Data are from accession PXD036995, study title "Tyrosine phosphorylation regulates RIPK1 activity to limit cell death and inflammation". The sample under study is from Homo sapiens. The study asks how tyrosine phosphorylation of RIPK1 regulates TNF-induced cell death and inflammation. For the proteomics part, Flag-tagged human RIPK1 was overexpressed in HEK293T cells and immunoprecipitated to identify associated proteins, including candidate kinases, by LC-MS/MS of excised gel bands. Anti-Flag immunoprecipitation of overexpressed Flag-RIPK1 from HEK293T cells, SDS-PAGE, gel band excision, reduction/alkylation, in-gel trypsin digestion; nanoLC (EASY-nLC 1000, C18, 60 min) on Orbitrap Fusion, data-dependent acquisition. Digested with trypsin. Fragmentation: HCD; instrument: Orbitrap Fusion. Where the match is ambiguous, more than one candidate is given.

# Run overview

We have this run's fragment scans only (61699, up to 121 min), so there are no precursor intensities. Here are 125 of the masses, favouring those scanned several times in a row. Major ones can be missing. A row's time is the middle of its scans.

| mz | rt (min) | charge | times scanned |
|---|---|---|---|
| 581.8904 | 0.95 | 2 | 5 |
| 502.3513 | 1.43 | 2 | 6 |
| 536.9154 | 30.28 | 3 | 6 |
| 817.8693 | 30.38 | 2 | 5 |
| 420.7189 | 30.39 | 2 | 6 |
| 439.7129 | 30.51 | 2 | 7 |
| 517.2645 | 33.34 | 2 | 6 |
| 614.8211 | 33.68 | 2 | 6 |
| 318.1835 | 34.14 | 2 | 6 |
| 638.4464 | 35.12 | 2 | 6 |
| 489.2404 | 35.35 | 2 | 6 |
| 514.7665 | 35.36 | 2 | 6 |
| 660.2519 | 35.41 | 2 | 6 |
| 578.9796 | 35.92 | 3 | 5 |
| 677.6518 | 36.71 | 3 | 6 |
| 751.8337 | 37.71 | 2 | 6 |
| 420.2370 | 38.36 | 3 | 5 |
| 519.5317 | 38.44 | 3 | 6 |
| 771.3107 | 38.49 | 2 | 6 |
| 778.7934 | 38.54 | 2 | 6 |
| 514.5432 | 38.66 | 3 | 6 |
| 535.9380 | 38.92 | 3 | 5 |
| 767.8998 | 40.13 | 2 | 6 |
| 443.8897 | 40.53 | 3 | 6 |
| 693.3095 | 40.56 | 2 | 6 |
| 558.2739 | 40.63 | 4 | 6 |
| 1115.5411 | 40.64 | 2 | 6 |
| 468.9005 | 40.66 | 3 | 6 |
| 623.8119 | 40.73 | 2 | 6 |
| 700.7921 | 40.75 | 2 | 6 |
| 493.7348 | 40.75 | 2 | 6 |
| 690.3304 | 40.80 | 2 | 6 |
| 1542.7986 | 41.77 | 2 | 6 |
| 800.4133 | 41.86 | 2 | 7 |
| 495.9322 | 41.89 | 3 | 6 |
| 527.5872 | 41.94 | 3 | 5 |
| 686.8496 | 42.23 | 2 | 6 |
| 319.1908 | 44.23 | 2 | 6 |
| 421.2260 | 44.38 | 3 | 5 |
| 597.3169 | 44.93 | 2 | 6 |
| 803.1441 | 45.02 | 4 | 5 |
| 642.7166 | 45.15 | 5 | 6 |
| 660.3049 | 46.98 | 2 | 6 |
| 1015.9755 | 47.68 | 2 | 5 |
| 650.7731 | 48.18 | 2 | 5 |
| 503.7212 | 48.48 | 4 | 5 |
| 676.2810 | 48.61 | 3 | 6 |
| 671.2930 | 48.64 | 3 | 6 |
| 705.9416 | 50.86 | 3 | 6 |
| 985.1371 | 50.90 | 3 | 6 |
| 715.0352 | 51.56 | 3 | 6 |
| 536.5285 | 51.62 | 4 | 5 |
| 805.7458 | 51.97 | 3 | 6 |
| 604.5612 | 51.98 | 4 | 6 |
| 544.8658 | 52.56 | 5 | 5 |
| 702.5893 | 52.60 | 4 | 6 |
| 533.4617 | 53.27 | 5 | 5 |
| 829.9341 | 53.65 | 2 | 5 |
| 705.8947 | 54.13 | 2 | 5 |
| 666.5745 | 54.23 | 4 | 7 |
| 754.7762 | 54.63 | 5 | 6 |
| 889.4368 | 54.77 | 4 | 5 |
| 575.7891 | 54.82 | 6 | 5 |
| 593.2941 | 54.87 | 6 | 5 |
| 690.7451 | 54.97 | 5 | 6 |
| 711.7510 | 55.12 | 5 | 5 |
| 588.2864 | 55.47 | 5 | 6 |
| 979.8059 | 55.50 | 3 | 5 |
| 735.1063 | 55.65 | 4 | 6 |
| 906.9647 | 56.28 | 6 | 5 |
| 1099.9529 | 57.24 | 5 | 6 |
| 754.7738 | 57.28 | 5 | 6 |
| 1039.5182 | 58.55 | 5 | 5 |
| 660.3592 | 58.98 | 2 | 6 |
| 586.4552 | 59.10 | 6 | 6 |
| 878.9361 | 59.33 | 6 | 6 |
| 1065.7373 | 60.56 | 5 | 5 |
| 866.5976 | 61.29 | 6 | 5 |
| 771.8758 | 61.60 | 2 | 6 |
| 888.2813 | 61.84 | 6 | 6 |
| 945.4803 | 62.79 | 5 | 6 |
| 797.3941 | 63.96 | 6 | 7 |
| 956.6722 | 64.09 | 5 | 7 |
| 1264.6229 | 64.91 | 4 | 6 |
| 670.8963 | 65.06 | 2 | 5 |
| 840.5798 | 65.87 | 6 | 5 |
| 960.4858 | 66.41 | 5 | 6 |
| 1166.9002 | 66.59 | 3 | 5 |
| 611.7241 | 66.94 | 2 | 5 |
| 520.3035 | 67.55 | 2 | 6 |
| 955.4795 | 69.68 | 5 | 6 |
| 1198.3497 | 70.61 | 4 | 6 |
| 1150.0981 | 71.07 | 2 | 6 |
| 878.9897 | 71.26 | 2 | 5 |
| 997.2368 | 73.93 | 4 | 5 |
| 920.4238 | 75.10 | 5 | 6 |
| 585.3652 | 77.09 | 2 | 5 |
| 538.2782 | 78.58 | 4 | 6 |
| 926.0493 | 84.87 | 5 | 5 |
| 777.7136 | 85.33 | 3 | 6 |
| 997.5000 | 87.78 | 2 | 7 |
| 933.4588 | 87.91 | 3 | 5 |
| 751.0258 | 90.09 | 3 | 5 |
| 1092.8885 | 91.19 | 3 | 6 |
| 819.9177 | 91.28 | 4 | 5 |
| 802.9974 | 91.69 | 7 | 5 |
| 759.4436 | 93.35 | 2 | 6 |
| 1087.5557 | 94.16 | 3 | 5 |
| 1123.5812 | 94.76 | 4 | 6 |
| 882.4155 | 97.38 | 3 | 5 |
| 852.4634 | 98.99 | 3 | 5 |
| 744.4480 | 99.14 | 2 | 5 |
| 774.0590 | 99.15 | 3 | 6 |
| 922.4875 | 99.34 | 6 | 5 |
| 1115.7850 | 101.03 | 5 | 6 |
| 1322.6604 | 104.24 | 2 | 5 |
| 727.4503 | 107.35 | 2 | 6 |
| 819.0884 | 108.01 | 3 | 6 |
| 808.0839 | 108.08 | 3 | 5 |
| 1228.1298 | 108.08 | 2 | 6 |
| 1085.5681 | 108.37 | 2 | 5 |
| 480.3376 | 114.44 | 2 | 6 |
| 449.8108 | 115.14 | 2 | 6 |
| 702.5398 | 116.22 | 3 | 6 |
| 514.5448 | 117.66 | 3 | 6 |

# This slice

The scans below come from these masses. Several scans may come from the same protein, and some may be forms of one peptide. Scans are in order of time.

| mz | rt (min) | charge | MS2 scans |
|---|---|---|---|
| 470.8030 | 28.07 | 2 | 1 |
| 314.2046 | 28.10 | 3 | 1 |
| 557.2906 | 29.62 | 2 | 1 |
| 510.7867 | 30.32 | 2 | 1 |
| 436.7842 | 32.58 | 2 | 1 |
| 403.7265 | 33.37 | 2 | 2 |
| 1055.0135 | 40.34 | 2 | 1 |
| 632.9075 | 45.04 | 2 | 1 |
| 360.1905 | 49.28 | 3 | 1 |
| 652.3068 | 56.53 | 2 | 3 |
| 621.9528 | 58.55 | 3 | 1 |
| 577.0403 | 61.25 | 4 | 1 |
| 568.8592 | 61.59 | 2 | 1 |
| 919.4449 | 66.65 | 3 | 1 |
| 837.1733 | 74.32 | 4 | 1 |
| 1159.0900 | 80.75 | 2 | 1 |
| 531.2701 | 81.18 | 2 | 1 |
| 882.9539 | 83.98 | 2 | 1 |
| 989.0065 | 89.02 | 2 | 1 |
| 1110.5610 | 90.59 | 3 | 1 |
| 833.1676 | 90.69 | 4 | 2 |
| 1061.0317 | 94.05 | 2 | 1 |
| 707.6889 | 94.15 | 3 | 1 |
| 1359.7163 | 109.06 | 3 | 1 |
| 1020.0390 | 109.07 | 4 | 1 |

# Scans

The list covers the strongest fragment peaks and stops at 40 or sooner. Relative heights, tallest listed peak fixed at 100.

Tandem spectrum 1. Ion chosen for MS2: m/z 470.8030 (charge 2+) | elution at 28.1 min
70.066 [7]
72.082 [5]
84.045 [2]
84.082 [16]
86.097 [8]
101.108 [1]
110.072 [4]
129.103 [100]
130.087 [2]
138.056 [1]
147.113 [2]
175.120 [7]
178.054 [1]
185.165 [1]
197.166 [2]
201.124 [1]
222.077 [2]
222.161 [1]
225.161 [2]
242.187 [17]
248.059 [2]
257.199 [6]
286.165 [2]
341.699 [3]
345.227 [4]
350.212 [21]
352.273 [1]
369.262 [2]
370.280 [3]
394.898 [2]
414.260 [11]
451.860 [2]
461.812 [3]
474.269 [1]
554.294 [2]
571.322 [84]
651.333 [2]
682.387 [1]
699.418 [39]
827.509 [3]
Ions assigned: P immonium 70.066, V immonium 72.082, E-18 immonium 84.045, K-17 immonium 84.082, L/I immonium 86.097, K immonium 101.108, y1 175.120, b2-17 225.161, b2 242.187, KK internal 257.199, y5^2 286.165, y6-17^2 341.699, y3 345.227, y6^2 350.212, b3-18 352.273, b3 370.280, y7^2 414.260, y4 474.269, y5-17 554.294, y5 571.322, y6-17 682.387, y6 699.418, y7 827.509
Rank 1: LKKPEAVR, probability 99%

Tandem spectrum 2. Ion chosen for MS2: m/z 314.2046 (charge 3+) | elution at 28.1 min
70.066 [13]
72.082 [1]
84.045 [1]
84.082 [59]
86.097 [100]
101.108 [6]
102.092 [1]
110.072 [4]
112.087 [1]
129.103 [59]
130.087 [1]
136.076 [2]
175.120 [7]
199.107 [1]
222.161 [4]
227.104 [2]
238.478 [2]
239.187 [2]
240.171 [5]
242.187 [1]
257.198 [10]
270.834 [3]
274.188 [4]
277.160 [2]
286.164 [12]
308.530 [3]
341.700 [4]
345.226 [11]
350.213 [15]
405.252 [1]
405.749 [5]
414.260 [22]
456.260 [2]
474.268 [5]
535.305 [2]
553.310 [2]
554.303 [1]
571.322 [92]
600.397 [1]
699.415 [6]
Same neutral mass as scan 1, at another charge and at about the same time. The peaks in common include that scan's y1, y3, y4, y5, y5^2, y6, y6^2 and y7^2.
Ions assigned: P immonium 70.066, V immonium 72.082, E-18 immonium 84.045, K-17 immonium 84.082, L/I immonium 86.097, K immonium 101.108, R-17 immonium 112.087, y1 175.120, PE-28 internal 199.107, PE internal 227.104, b2 242.187, KK internal 257.198, y2 274.188, y5-18^2 277.160, y5^2 286.164, precursor-17^3 308.530, y6-17^2 341.700, y3 345.226, y6^2 350.213, y7-18^2 405.252, y7-17^2 405.749, y7^2 414.260, y4-18 456.260, y4 474.268, y5-18 553.310, y5 571.322, y6 699.415
Rank 1: LKKPEAVR, probability 99%

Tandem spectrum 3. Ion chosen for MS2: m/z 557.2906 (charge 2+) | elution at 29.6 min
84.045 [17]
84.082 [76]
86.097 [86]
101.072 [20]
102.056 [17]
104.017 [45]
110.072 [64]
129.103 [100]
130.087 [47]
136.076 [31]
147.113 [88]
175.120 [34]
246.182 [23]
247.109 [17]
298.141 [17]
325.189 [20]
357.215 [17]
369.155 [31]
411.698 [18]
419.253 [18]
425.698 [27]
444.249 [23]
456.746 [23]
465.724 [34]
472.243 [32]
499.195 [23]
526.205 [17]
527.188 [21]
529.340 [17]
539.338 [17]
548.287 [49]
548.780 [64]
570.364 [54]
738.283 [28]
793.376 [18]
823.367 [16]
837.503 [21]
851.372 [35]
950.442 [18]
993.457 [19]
Ions assigned: Q-17 immonium 84.045, K-17 immonium 84.082, L/I immonium 86.097, a1 101.072, H immonium 110.072, y1-18 129.103, y1-17 130.087, Y immonium 136.076, y1 147.113, y2 246.182, PNI internal 325.189, b6-18^2 369.155, b7-18^2 425.698, b4-18 526.205, b4-17 527.188, precursor-18^2 548.287, precursor-17^2 548.780, y5 570.364, b6-17 738.283, b7-17 851.372, b8-17 950.442
Rank 1: QYDHPNIVK, probability 90%

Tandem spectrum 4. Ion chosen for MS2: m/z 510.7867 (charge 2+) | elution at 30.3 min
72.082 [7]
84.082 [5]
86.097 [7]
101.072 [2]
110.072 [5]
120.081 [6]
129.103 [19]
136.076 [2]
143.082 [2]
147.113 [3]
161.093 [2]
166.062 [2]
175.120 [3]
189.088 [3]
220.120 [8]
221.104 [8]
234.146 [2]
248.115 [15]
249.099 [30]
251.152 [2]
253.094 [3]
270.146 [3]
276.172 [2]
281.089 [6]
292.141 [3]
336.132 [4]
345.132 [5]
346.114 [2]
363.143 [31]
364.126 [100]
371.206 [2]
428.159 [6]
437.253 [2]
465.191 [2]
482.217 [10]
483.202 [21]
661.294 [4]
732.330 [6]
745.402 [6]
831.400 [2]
Ions assigned: K-17 immonium 84.082, L/I immonium 86.097, H immonium 110.072, F immonium 120.081, y1-18 129.103, y1 147.113, y2 234.146, b2 276.172, y3 371.206, y7^2 437.253, y6 745.402
Rank 1: FKNFLHSK, probability 90%

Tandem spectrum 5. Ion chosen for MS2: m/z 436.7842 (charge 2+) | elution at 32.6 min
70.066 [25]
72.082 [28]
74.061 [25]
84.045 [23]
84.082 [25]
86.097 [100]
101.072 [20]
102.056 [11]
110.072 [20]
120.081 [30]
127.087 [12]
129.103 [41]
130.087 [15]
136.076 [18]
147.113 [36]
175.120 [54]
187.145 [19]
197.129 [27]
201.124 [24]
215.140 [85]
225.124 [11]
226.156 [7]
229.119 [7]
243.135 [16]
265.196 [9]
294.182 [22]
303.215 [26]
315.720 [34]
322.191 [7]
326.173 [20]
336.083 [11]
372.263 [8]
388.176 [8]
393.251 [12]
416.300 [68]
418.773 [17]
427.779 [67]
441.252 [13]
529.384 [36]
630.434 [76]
Ions assigned: T immonium 74.061, E-18 immonium 84.045, K-17 immonium 84.082, L/I immonium 86.097, a1 102.056, y1 175.120, a2 215.140, b2-18 225.124, b2 243.135, y4^2 265.196, y2 303.215, y5^2 315.720, b3-18 326.173, y6^2 372.263, y3 416.300, precursor-18^2 427.779, y4 529.384, y5 630.434
Rank 1: ELTIIKR, probability 99%

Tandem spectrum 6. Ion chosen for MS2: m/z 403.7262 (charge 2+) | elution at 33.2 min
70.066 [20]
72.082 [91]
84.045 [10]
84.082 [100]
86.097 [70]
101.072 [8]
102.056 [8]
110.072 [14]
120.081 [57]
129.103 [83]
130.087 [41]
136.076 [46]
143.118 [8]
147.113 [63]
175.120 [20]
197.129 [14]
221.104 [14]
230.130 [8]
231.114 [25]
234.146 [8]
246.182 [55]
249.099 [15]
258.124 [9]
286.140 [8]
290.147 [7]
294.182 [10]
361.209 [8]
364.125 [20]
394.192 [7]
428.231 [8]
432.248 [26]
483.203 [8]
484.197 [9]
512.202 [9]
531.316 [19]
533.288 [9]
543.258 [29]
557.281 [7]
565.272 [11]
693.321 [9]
Ions assigned: V immonium 72.082, Q-17 immonium 84.045, K-17 immonium 84.082, a1 101.072, F immonium 120.081, y1-18 129.103, y1-17 130.087, y1 147.113, y2 246.182, b2-18 258.124, VAD internal 286.140, y3 361.209, b4-18 428.231, y4 432.248, y5 531.316, b5-18 543.258
Rank 1: QFVADVK, probability 99%

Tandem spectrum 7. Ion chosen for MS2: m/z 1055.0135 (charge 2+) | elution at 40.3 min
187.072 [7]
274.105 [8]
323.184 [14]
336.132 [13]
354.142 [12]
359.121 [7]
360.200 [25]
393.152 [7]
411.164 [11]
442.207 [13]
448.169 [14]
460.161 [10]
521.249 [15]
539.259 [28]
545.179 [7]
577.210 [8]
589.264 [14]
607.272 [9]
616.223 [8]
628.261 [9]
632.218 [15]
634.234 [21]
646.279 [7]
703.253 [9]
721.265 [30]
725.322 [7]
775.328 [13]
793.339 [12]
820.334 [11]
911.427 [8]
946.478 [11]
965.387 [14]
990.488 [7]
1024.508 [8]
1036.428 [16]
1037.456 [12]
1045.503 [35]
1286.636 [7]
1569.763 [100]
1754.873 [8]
Ions assigned: GE internal 187.072, HGK internal 323.184, b3-18 336.132, b3 354.142, y3 360.200, b4-18 393.152, b4 411.164, b5-18 521.249, b5 539.259, y6 725.322, y8 911.427, y17^2 946.478, y9 1024.508, precursor-18^2 1045.503, y11 1286.636, y14 1569.763, y16 1754.873
Rank 1: ESHGKPGEYVLSVYSDGQR isolated at M+1, probability 99%

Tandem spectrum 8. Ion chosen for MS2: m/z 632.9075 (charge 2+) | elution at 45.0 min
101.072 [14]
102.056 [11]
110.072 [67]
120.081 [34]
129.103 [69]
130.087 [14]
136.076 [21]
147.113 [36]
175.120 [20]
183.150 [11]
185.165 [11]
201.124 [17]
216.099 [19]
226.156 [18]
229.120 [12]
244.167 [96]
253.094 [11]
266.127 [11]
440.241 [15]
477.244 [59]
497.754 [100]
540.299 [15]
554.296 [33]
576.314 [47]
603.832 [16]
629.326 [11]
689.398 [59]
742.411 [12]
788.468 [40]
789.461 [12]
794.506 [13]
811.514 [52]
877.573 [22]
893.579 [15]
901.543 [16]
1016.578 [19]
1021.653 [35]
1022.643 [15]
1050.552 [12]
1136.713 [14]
Ions assigned: y1-18 129.103, y1-17 130.087, y1 147.113, y2-18 226.156, y2 244.167, y7 794.506, b8 811.514, y8 893.579, b10 1021.653, y11 1136.713
Rank 1: KSGVVLLNPIPK, probability 99%

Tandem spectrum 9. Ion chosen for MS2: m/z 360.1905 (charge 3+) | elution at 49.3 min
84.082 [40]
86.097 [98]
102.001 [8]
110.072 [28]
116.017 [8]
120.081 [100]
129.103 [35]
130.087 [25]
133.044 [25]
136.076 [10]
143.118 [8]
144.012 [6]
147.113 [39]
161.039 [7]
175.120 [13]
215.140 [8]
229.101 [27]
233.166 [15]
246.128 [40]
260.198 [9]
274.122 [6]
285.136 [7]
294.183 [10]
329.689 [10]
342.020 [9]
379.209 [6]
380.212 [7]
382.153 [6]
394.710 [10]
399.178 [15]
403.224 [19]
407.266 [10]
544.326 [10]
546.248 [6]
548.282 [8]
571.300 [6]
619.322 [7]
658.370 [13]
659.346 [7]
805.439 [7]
Ions assigned: K-17 immonium 84.082, L/I immonium 86.097, H immonium 110.072, F immonium 120.081, y1-18 129.103, y1-17 130.087, a1 133.044, y1 147.113, a2 246.128, y2 260.198, b2 274.122, HF internal 285.136, y5^2 329.689, y6-17^2 394.710, FNH internal 399.178, y6^2 403.224, y3 407.266, y4 544.326, FNHF internal 546.248, y5 658.370, y6 805.439
Rank 1: C(cam)LFNHFLK, probability 99%

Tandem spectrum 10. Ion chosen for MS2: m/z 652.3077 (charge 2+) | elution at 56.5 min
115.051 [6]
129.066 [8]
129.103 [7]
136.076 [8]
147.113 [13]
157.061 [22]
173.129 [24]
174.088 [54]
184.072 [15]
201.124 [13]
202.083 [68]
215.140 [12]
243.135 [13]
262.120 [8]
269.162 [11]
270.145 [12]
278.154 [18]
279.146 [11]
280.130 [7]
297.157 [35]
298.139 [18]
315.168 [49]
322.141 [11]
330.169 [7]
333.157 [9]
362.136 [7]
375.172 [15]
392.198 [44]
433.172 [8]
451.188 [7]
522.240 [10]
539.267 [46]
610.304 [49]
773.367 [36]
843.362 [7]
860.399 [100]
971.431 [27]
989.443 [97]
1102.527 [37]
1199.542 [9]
Ions assigned: y1-18 129.103, Y immonium 136.076, y1 147.113, SL-28 internal 173.129, a2 174.088, b2-18 184.072, SL internal 201.124, b2 202.083, LE-28 internal 215.140, LE internal 243.135, FN internal 262.120, y2 278.154, b3-18 297.157, b3-17 298.139, b3 315.168, SYA internal 322.141, SLE internal 330.169, AFN internal 333.157, y3-17 375.172, y3 392.198, ESYA internal 451.188, y4-17 522.240, y4 539.267, y5 610.304, y6 773.367, y7 860.399, y8-18 971.431, y8 989.443, y9 1102.527
Rank 1: NSLESYAFNMK, probability 99%

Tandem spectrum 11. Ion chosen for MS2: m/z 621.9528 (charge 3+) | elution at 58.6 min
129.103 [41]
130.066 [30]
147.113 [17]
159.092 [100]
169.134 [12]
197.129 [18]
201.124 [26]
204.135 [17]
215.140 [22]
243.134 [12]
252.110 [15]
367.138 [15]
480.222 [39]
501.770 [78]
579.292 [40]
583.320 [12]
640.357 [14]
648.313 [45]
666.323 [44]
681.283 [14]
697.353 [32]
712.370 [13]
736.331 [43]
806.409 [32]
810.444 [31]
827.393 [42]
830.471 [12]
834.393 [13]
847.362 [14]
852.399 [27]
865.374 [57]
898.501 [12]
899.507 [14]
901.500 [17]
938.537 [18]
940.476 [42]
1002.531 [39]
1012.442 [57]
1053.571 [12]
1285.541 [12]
Ions assigned: y1-18 129.103, y1 147.113, W immonium 159.092, y2 204.135, b2 252.110, b3 367.138, b4 480.222, b5 579.292, b6-18 648.313, b6 666.323, y6 736.331, b7-18 834.393, y7-18 847.362, b7 852.399, y7 865.374, y8 1012.442
Rank 1: HNDLVSWFEDC(cam)KEGK, probability 99%
Looks chimeric with: DLKPENILLDEEGHIK/3 at m/z 621.67, with y5 583.320, b6 697.353, b7 810.444, y7 827.393, y8 940.476

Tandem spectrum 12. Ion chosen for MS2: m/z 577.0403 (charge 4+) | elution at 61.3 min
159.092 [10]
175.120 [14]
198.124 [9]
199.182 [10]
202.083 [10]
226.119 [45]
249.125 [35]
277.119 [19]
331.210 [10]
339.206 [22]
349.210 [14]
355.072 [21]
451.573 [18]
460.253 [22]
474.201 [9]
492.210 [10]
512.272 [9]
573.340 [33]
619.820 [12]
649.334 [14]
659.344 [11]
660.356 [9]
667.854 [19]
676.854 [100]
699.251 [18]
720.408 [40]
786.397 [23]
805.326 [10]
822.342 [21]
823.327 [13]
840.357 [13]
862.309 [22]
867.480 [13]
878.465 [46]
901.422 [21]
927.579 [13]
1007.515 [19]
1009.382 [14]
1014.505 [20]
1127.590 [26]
Ions assigned: PQ-28 internal 198.124, SN internal 202.083, PQ internal 226.119, a2 249.125, b2 277.119, IPQ internal 339.206, y3 349.210, y11^3 451.573, b5-18 474.201, b5 492.210, y4 512.272, y10-17^2 619.820, y5 649.334, y11-18^2 667.854, y11^2 676.854, y6 786.397, b8-18 822.342, b8-17 823.327, b8 840.357, y7 901.422, y8 1014.505, y9 1127.590
Rank 1: FEGTGFSNIPQLIDHHYTTK, probability 99%

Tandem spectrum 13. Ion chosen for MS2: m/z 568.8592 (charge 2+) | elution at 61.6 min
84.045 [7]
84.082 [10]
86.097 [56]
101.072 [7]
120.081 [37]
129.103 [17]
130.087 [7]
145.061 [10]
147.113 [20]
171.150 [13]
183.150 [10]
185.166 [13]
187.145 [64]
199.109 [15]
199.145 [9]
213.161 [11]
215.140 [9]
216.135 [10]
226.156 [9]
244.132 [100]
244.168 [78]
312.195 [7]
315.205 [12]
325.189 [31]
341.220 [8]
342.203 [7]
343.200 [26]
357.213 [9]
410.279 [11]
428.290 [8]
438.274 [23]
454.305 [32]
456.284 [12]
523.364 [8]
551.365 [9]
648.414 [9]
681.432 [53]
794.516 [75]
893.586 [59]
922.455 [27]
Compared with scan 8, the neutral mass is about 128.10 Da lighter. The peaks in common include scan 8's y1, y2, y7 and y8.
Ions assigned: K-17 immonium 84.082, L/I immonium 86.097, y1-18 129.103, y1-17 130.087, b2 145.061, y1 147.113, VV-28 internal 171.150, VL-28 internal 185.166, VV internal 199.145, VL internal 213.161, a3 216.135, y2-18 226.156, b3 244.132, y2 244.168, a4 315.205, b4-18 325.189, y6^2 341.220, b4 343.200, a5 428.290, b5-18 438.274, y4 454.305, b5 456.284, y6 681.432, y7 794.516, y8 893.586
Rank 1: SGVVLLNPIPK, probability 99%

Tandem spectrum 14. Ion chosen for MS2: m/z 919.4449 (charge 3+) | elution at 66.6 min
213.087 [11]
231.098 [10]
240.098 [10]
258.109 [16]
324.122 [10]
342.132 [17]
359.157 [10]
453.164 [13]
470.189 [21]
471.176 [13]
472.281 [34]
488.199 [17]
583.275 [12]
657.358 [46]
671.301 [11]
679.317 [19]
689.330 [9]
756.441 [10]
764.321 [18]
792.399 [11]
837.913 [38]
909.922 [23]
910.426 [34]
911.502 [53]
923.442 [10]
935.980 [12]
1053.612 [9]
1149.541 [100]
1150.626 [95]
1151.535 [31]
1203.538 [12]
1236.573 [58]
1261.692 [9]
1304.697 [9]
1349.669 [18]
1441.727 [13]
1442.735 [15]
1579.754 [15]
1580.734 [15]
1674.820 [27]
Ions assigned: b2-18 213.087, b2 231.098, b3-18 342.132, TEQ internal 359.157, b4-18 470.189, b4-17 471.176, y4 472.281, b4 488.199, b5-18 583.275, y15^2 837.913, y8 911.502, y17^2 935.980, y15 1674.820
Rank 1: ETEQINGNPVPDEN(deam)GHIPGWVPVEK, probability 80%

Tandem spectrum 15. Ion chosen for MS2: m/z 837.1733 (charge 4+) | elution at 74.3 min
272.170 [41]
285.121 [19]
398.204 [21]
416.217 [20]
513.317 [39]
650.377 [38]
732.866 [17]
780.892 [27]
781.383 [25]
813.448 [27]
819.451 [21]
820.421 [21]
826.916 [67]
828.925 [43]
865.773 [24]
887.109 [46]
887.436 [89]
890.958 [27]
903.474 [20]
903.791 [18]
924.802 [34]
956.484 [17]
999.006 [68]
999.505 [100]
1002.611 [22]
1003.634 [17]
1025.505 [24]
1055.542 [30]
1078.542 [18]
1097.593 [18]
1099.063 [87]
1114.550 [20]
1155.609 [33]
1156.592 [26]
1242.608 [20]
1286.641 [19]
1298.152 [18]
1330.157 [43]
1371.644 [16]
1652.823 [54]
Ions assigned: y2 272.170, b5-18 398.204, b5 416.217, y5 513.317, y6 650.377, y7 813.448, y14^2 826.916, y23^3 887.109, b18-17^2 887.436, y15^2 890.958, y24^3 924.802, y17^2 999.006, y8 999.505, b29^3 1025.505, y18^2 1055.542, y19^2 1099.063, y9 1114.550, y20^2 1155.609, y10 1242.608, y22^2 1286.641, y23-64^2 1298.152, y23^2 1330.157, y11 1371.644, y14 1652.823
Rank 1: SALGSSALSDM(ox)ISISEKPLAEQDWYHGAIPR, probability 99%

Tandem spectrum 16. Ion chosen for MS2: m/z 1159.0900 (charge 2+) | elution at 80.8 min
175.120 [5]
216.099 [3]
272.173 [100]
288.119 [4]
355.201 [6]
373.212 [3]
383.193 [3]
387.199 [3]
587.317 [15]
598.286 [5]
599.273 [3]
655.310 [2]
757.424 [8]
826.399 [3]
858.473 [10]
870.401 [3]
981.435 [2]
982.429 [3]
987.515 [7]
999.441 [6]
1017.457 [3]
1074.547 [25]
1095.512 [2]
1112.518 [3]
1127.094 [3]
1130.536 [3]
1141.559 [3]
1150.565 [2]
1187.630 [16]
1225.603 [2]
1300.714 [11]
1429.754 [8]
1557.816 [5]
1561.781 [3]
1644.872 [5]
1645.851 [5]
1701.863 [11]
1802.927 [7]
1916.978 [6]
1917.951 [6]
Ions assigned: y1 175.120, NT internal 216.099, y2 272.173, b3 288.119, b4-18 383.193, y3 387.199, y5 587.317, b6-18 598.286, b6-17 599.273, b7-18 655.310, y7 757.424, y8 858.473, b9-18 870.401, y9 987.515, b10-18 999.441, b10 1017.457, y10 1074.547, b11-18 1112.518, b11 1130.536, precursor-17^2 1150.565, y11 1187.630, b12-18 1225.603, y12 1300.714, y13 1429.754, y14 1557.816, y16 1701.863, y17 1802.927, y18 1916.978
Rank 1: ETGINTGSQELLSETGISLDPR, probability 99%

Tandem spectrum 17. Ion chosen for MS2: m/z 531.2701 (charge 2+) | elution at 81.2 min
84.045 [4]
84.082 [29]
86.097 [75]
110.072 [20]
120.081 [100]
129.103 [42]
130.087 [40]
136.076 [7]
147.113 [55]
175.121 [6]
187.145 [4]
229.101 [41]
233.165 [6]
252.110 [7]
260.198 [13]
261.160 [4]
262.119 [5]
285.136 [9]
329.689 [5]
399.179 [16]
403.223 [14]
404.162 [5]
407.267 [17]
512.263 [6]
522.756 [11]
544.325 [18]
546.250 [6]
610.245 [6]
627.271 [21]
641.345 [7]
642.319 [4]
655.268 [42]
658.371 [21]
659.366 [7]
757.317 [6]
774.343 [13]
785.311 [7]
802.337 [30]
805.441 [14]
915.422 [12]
Against scan 9, this peptide measures about 17.02 Da lighter. The peaks in common include that scan's y1, y2, y3, y4, y5, y5^2, y6 and y6^2.
Ions assigned: K-17 immonium 84.082, L/I immonium 86.097, H immonium 110.072, F immonium 120.081, y1-18 129.103, y1-17 130.087, y1 147.113, a2 229.101, LF-28 internal 233.165, NH internal 252.110, y2 260.198, LF internal 261.160, FN internal 262.119, HF internal 285.136, y5^2 329.689, FNH internal 399.179, y6^2 403.223, b3 404.162, y3 407.267, LFNH internal 512.263, precursor-17^2 522.756, y4 544.325, FNHF internal 546.250, a5 627.271, y5-17 641.345, b5 655.268, y5 658.371, a6 774.343, b6-17 785.311, b6 802.337, y6 805.441, b7 915.422
Rank 1: C(pyrocam)LFNHFLK, probability 75%

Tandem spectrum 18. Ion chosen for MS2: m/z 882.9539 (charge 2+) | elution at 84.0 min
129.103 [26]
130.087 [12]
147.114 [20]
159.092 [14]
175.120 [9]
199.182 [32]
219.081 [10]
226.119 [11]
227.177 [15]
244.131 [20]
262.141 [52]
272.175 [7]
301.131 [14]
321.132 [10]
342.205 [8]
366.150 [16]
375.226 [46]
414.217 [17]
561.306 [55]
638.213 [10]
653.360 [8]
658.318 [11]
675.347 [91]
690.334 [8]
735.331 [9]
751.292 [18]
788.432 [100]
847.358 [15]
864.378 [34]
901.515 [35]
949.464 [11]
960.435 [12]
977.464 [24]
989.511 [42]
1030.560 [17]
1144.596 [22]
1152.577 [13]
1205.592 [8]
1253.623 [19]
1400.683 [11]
Ions assigned: y1-18 129.103, y1-17 130.087, y1 147.114, W immonium 159.092, a2 199.182, b2 227.177, y2-18 244.131, y2 262.141, NW internal 301.131, b3 342.205, y3 375.226, INW internal 414.217, y4 561.306, y5-17 658.318, y5 675.347, b6 735.331, y6 788.432, b7-17 847.358, b7 864.378, y7 901.515, a8 949.464, b8-17 960.435, b8 977.464, y8 1030.560, y9 1144.596
Rank 1: ILDKC(triox)NEIINWLDK, probability 85%

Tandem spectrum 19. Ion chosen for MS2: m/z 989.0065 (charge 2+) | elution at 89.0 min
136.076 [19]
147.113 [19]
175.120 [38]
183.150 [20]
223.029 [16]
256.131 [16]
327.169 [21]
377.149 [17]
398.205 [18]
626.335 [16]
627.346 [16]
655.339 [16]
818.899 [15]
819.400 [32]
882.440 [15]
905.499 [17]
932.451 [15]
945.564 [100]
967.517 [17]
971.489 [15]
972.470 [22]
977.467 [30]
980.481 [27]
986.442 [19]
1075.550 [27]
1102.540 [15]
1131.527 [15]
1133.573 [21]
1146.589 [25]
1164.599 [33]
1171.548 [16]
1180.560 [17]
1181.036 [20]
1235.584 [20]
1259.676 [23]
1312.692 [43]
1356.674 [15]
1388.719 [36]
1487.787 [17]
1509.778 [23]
Ions assigned: y1 175.120, b3 377.149, y9 1075.550, y10 1146.589, y11 1259.676, y12 1388.719, y13 1487.787
Rank 1: TM(ox)QLVELANETWLVTGR, probability 90%

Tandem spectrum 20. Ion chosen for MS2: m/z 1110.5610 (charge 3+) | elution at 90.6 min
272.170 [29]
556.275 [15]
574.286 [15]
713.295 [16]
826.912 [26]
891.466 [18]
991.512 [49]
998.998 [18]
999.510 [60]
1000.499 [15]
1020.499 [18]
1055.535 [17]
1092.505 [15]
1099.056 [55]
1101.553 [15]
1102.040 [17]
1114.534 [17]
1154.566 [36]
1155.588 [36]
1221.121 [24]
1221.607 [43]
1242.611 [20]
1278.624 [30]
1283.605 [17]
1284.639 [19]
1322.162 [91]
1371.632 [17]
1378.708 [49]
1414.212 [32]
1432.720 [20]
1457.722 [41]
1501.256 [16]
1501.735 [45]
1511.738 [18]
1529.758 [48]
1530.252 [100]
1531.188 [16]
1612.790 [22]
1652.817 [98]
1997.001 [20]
Against scan 15, this peptide measures about 16.00 Da lighter. Shared peaks include scan 15's y10, y11, y14, y14^2, y17^2, y18^2, y19^2 and y20^2. Shifted by that mass, divided by the ion's charge: that scan's y22^2 to 1278.624, y23^2 to 1322.162.
Ions assigned: y2 272.170, b7-18 556.275, b7 574.286, y14^2 826.912, y17^2 998.998, y8 999.510, y18^2 1055.535, y19^2 1099.056, y9 1114.534, y20^2 1155.588, y21^2 1221.121, y10 1242.611, y22^2 1278.624, y23^2 1322.162, y11 1371.632, y24^2 1378.708, y25^2 1414.212, y26^2 1457.722, y27^2 1501.256, b29^2 1529.758, b29^2 13C 1530.252, y30-18^2 1612.790, y14 1652.817, y17 1997.001
Rank 1: SALGSSALSDMISISEKPLAEQDWYHGAIPR, probability 99%

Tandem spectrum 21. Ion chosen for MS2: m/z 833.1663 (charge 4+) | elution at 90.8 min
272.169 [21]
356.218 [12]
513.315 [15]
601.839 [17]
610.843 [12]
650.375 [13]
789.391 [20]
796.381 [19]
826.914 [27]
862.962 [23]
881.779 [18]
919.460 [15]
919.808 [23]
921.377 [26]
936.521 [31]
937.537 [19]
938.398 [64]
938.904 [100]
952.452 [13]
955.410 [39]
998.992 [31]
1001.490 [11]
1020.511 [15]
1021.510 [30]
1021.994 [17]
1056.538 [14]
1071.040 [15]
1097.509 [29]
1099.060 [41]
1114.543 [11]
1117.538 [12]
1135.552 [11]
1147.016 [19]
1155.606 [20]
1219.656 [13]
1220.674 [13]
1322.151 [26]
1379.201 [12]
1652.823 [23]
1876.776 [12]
Same neutral mass as scan 20, in a different charge state and at about the same time. Recurring here: that scan's y2, y9, y14, y14^2, y17^2, y19^2, y20^2 and y23^2.
Ions assigned: y2 272.169, y5 513.315, y6 650.375, y14^2 826.914, y23^3 881.779, y24^3 919.460, y17^2 998.992, y9-17 1097.509, y19^2 1099.060, y9 1114.543, y20^2 1155.606, y23^2 1322.151, y14 1652.823
Rank 1: SALGSSALSDMISISEKPLAEQDWYHGAIPR, probability 90%

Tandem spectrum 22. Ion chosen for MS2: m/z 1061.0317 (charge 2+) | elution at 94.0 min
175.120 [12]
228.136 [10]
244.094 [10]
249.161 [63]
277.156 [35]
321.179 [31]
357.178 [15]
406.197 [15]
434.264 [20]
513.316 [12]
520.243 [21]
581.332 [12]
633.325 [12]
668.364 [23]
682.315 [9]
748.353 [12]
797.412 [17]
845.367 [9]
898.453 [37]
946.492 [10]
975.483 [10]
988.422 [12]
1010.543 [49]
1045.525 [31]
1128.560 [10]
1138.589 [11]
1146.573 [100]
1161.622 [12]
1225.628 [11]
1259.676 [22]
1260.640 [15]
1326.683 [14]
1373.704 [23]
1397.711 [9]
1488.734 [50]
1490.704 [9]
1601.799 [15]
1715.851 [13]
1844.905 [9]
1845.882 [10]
Ions assigned: NL internal 228.136, EN internal 244.094, a2 249.161, b2 277.156, y3 321.179, IEN internal 357.178, b3 406.197, y4 434.264, b4 520.243, y5 581.332, b5 633.325, y6 668.364, b6 748.353, y7 797.412, b7-17 845.367, y8 898.453, b8 975.483, y9 1045.525, y10-18 1128.560, y10 1146.573, y12 1373.704, y13 1488.734, y14 1601.799, y15 1715.851, y16 1844.905
Rank 1: YIENLDNITFTESFLSSK, probability 99%

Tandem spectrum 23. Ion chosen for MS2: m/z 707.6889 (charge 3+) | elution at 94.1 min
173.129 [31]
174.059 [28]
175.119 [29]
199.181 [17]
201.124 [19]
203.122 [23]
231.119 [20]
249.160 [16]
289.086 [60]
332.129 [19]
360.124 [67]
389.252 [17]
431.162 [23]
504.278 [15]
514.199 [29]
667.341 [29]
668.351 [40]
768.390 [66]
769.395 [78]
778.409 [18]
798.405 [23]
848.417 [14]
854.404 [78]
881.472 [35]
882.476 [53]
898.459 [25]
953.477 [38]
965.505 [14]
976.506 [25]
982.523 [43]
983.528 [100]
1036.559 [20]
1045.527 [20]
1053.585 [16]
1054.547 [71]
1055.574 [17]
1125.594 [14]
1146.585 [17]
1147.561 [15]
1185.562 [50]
The same neutral mass as scan 22, in a different charge state and at about the same time. Recurring here: scan 22's y6, y8, y9 and y10.
Ions assigned: a2 249.160, y6 668.351, y8 898.459, y9 1045.527, y10 1146.585
Rank 1: YIENLDNITFTESFLSSK, probability 60%

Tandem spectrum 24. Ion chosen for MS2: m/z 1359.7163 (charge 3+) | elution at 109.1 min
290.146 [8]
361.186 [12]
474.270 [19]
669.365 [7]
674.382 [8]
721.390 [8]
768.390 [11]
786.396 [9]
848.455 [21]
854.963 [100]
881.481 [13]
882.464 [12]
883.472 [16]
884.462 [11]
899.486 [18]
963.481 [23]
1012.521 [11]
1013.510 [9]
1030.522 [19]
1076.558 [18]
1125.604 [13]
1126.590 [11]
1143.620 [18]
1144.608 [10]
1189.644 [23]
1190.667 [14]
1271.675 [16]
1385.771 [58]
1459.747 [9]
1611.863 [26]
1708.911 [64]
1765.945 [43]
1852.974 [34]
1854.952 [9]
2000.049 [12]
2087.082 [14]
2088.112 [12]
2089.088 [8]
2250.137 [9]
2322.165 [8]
Ions assigned: y2 290.146, y3 361.186, y4 474.270, y6 674.382, PILYAY internal 721.390, y8 848.455, y16^2 854.963, b8 882.464, y17^2 883.472, y9 963.481, y10 1076.558, y11 1189.644, y12-17 1271.675, y13 1385.771, y27-17^2 1459.747, y15 1611.863, y16 1708.911, y17 1765.945, y18 1852.974, y19 2000.049, y20 2087.082, y21 2250.137
Rank 1: (pyro)-QDLTQSLIM(ox)IQPILYAYSFSGPPEPVLLDSSSILADR, probability 85%

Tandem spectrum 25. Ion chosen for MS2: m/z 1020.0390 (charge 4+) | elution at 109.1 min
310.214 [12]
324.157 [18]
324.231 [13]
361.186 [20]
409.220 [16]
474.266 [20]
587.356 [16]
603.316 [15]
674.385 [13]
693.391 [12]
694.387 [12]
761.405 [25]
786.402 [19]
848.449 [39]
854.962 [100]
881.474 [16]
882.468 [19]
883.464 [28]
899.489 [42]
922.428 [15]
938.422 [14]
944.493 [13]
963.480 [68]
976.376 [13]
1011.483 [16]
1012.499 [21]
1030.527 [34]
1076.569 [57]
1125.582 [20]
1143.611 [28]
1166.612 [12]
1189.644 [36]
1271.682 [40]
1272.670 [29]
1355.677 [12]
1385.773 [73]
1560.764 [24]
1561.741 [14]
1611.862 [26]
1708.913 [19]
Same neutral mass as scan 24, at another charge and at about the same time. Shared peaks include scan 24's y9, y10, y11, y13, y15, y16, y16^2 and y17^2.
Ions assigned: PVL internal 310.214, PPE internal 324.157, PIL internal 324.231, y3 361.186, y4 474.266, y5 587.356, y6 674.385, y13^2 693.391, y7 761.405, y8 848.449, y16^2 854.962, b8 882.468, y17^2 883.464, y9 963.480, b9-18 1011.483, y10 1076.569, y21^2 1125.582, y11 1189.644, y12-17 1271.682, y25^2 1355.677, y13 1385.773, y15 1611.862, y16 1708.913
Rank 1: (pyro)-QDLTQSLIM(ox)IQPILYAYSFSGPPEPVLLDSSSILADR, probability 90%

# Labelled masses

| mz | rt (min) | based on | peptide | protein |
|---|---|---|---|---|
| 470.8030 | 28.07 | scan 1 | LKKPEAVR | SUGT1 |
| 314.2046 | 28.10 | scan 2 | LKKPEAVR | SUGT1 |
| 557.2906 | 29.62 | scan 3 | QYDHPNIVK | FER |
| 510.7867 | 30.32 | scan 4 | FKNFLHSK | RLIG1 |
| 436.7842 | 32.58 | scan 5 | ELTIIKR | FER |
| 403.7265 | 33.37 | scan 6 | QFVADVK | SUGT1 |
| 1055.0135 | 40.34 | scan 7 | ESHGKPGEYVLSVYSDGQR isolated at M+1 | FER |
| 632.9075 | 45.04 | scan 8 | KSGVVLLNPIPK | FER |
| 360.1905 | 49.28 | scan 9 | C(cam)LFNHFLK | RLIG1 |
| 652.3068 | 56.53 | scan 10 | NSLESYAFNMK | HSPA8 |
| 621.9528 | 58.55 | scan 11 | HNDLVSWFEDC(cam)KEGK | RLIG1 |
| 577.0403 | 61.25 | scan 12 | FEGTGFSNIPQLIDHHYTTK | FER |
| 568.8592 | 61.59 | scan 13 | SGVVLLNPIPK | FER |
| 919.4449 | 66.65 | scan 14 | ETEQINGNPVPDEN(deam)GHIPGWVPVEK (uncertain) | RLIG1, if the peptide is right |
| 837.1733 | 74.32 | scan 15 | SALGSSALSDM(ox)ISISEKPLAEQDWYHGAIPR | FER |
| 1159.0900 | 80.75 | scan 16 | ETGINTGSQELLSETGISLDPR | CHUK |
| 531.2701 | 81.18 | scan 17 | C(pyrocam)LFNHFLK (uncertain) | RLIG1, if the peptide is right |
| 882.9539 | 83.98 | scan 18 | ILDKC(triox)NEIINWLDK | HSPA8 |
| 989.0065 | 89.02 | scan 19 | TM(ox)QLVELANETWLVTGR | BRF2 |
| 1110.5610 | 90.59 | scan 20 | SALGSSALSDMISISEKPLAEQDWYHGAIPR | FER |
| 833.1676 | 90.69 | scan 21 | SALGSSALSDMISISEKPLAEQDWYHGAIPR | FER |
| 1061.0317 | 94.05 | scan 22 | YIENLDNITFTESFLSSK | ZFYVE16 |
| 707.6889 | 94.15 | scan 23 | YIENLDNITFTESFLSSK (uncertain) | ZFYVE16, if the peptide is right |
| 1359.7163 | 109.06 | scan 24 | (pyro)-QDLTQSLIM(ox)IQPILYAYSFSGPPEPVLLDSSSILADR | SEC23A |
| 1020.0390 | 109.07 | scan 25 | (pyro)-QDLTQSLIM(ox)IQPILYAYSFSGPPEPVLLDSSSILADR | SEC23A |

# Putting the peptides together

- Scans 1, 2 and 6: 2 peptides of Protein SGT1 homolog (SUGT1, Q9Y2Z0). These scans cover residues 246-253 and 268-274 of its 365 residues.
- Scans 3, 5, 7, 8, 12, 13, 15, 20 and 21: 7 peptides of Tyrosine-protein kinase Fer (FER, P16591). These scans cover residues 437-467, 484-502, 516-535, 541-552, 614-622 and 813-819 of its 822 residues.
- Scans 4, 9 and 11: 3 peptides of RNA ligase 1 (RLIG1, Q8N999). These scans cover residues 90-97, 234-248 and 302-309 of its 325 residues. Scans 14 and 17 may belong here too.
- Scans 10 and 18: 2 peptides of Heat shock cognate 71 kDa protein (HSPA8, P11142). These scans cover residues 540-550 and 570-583 of its 646 residues.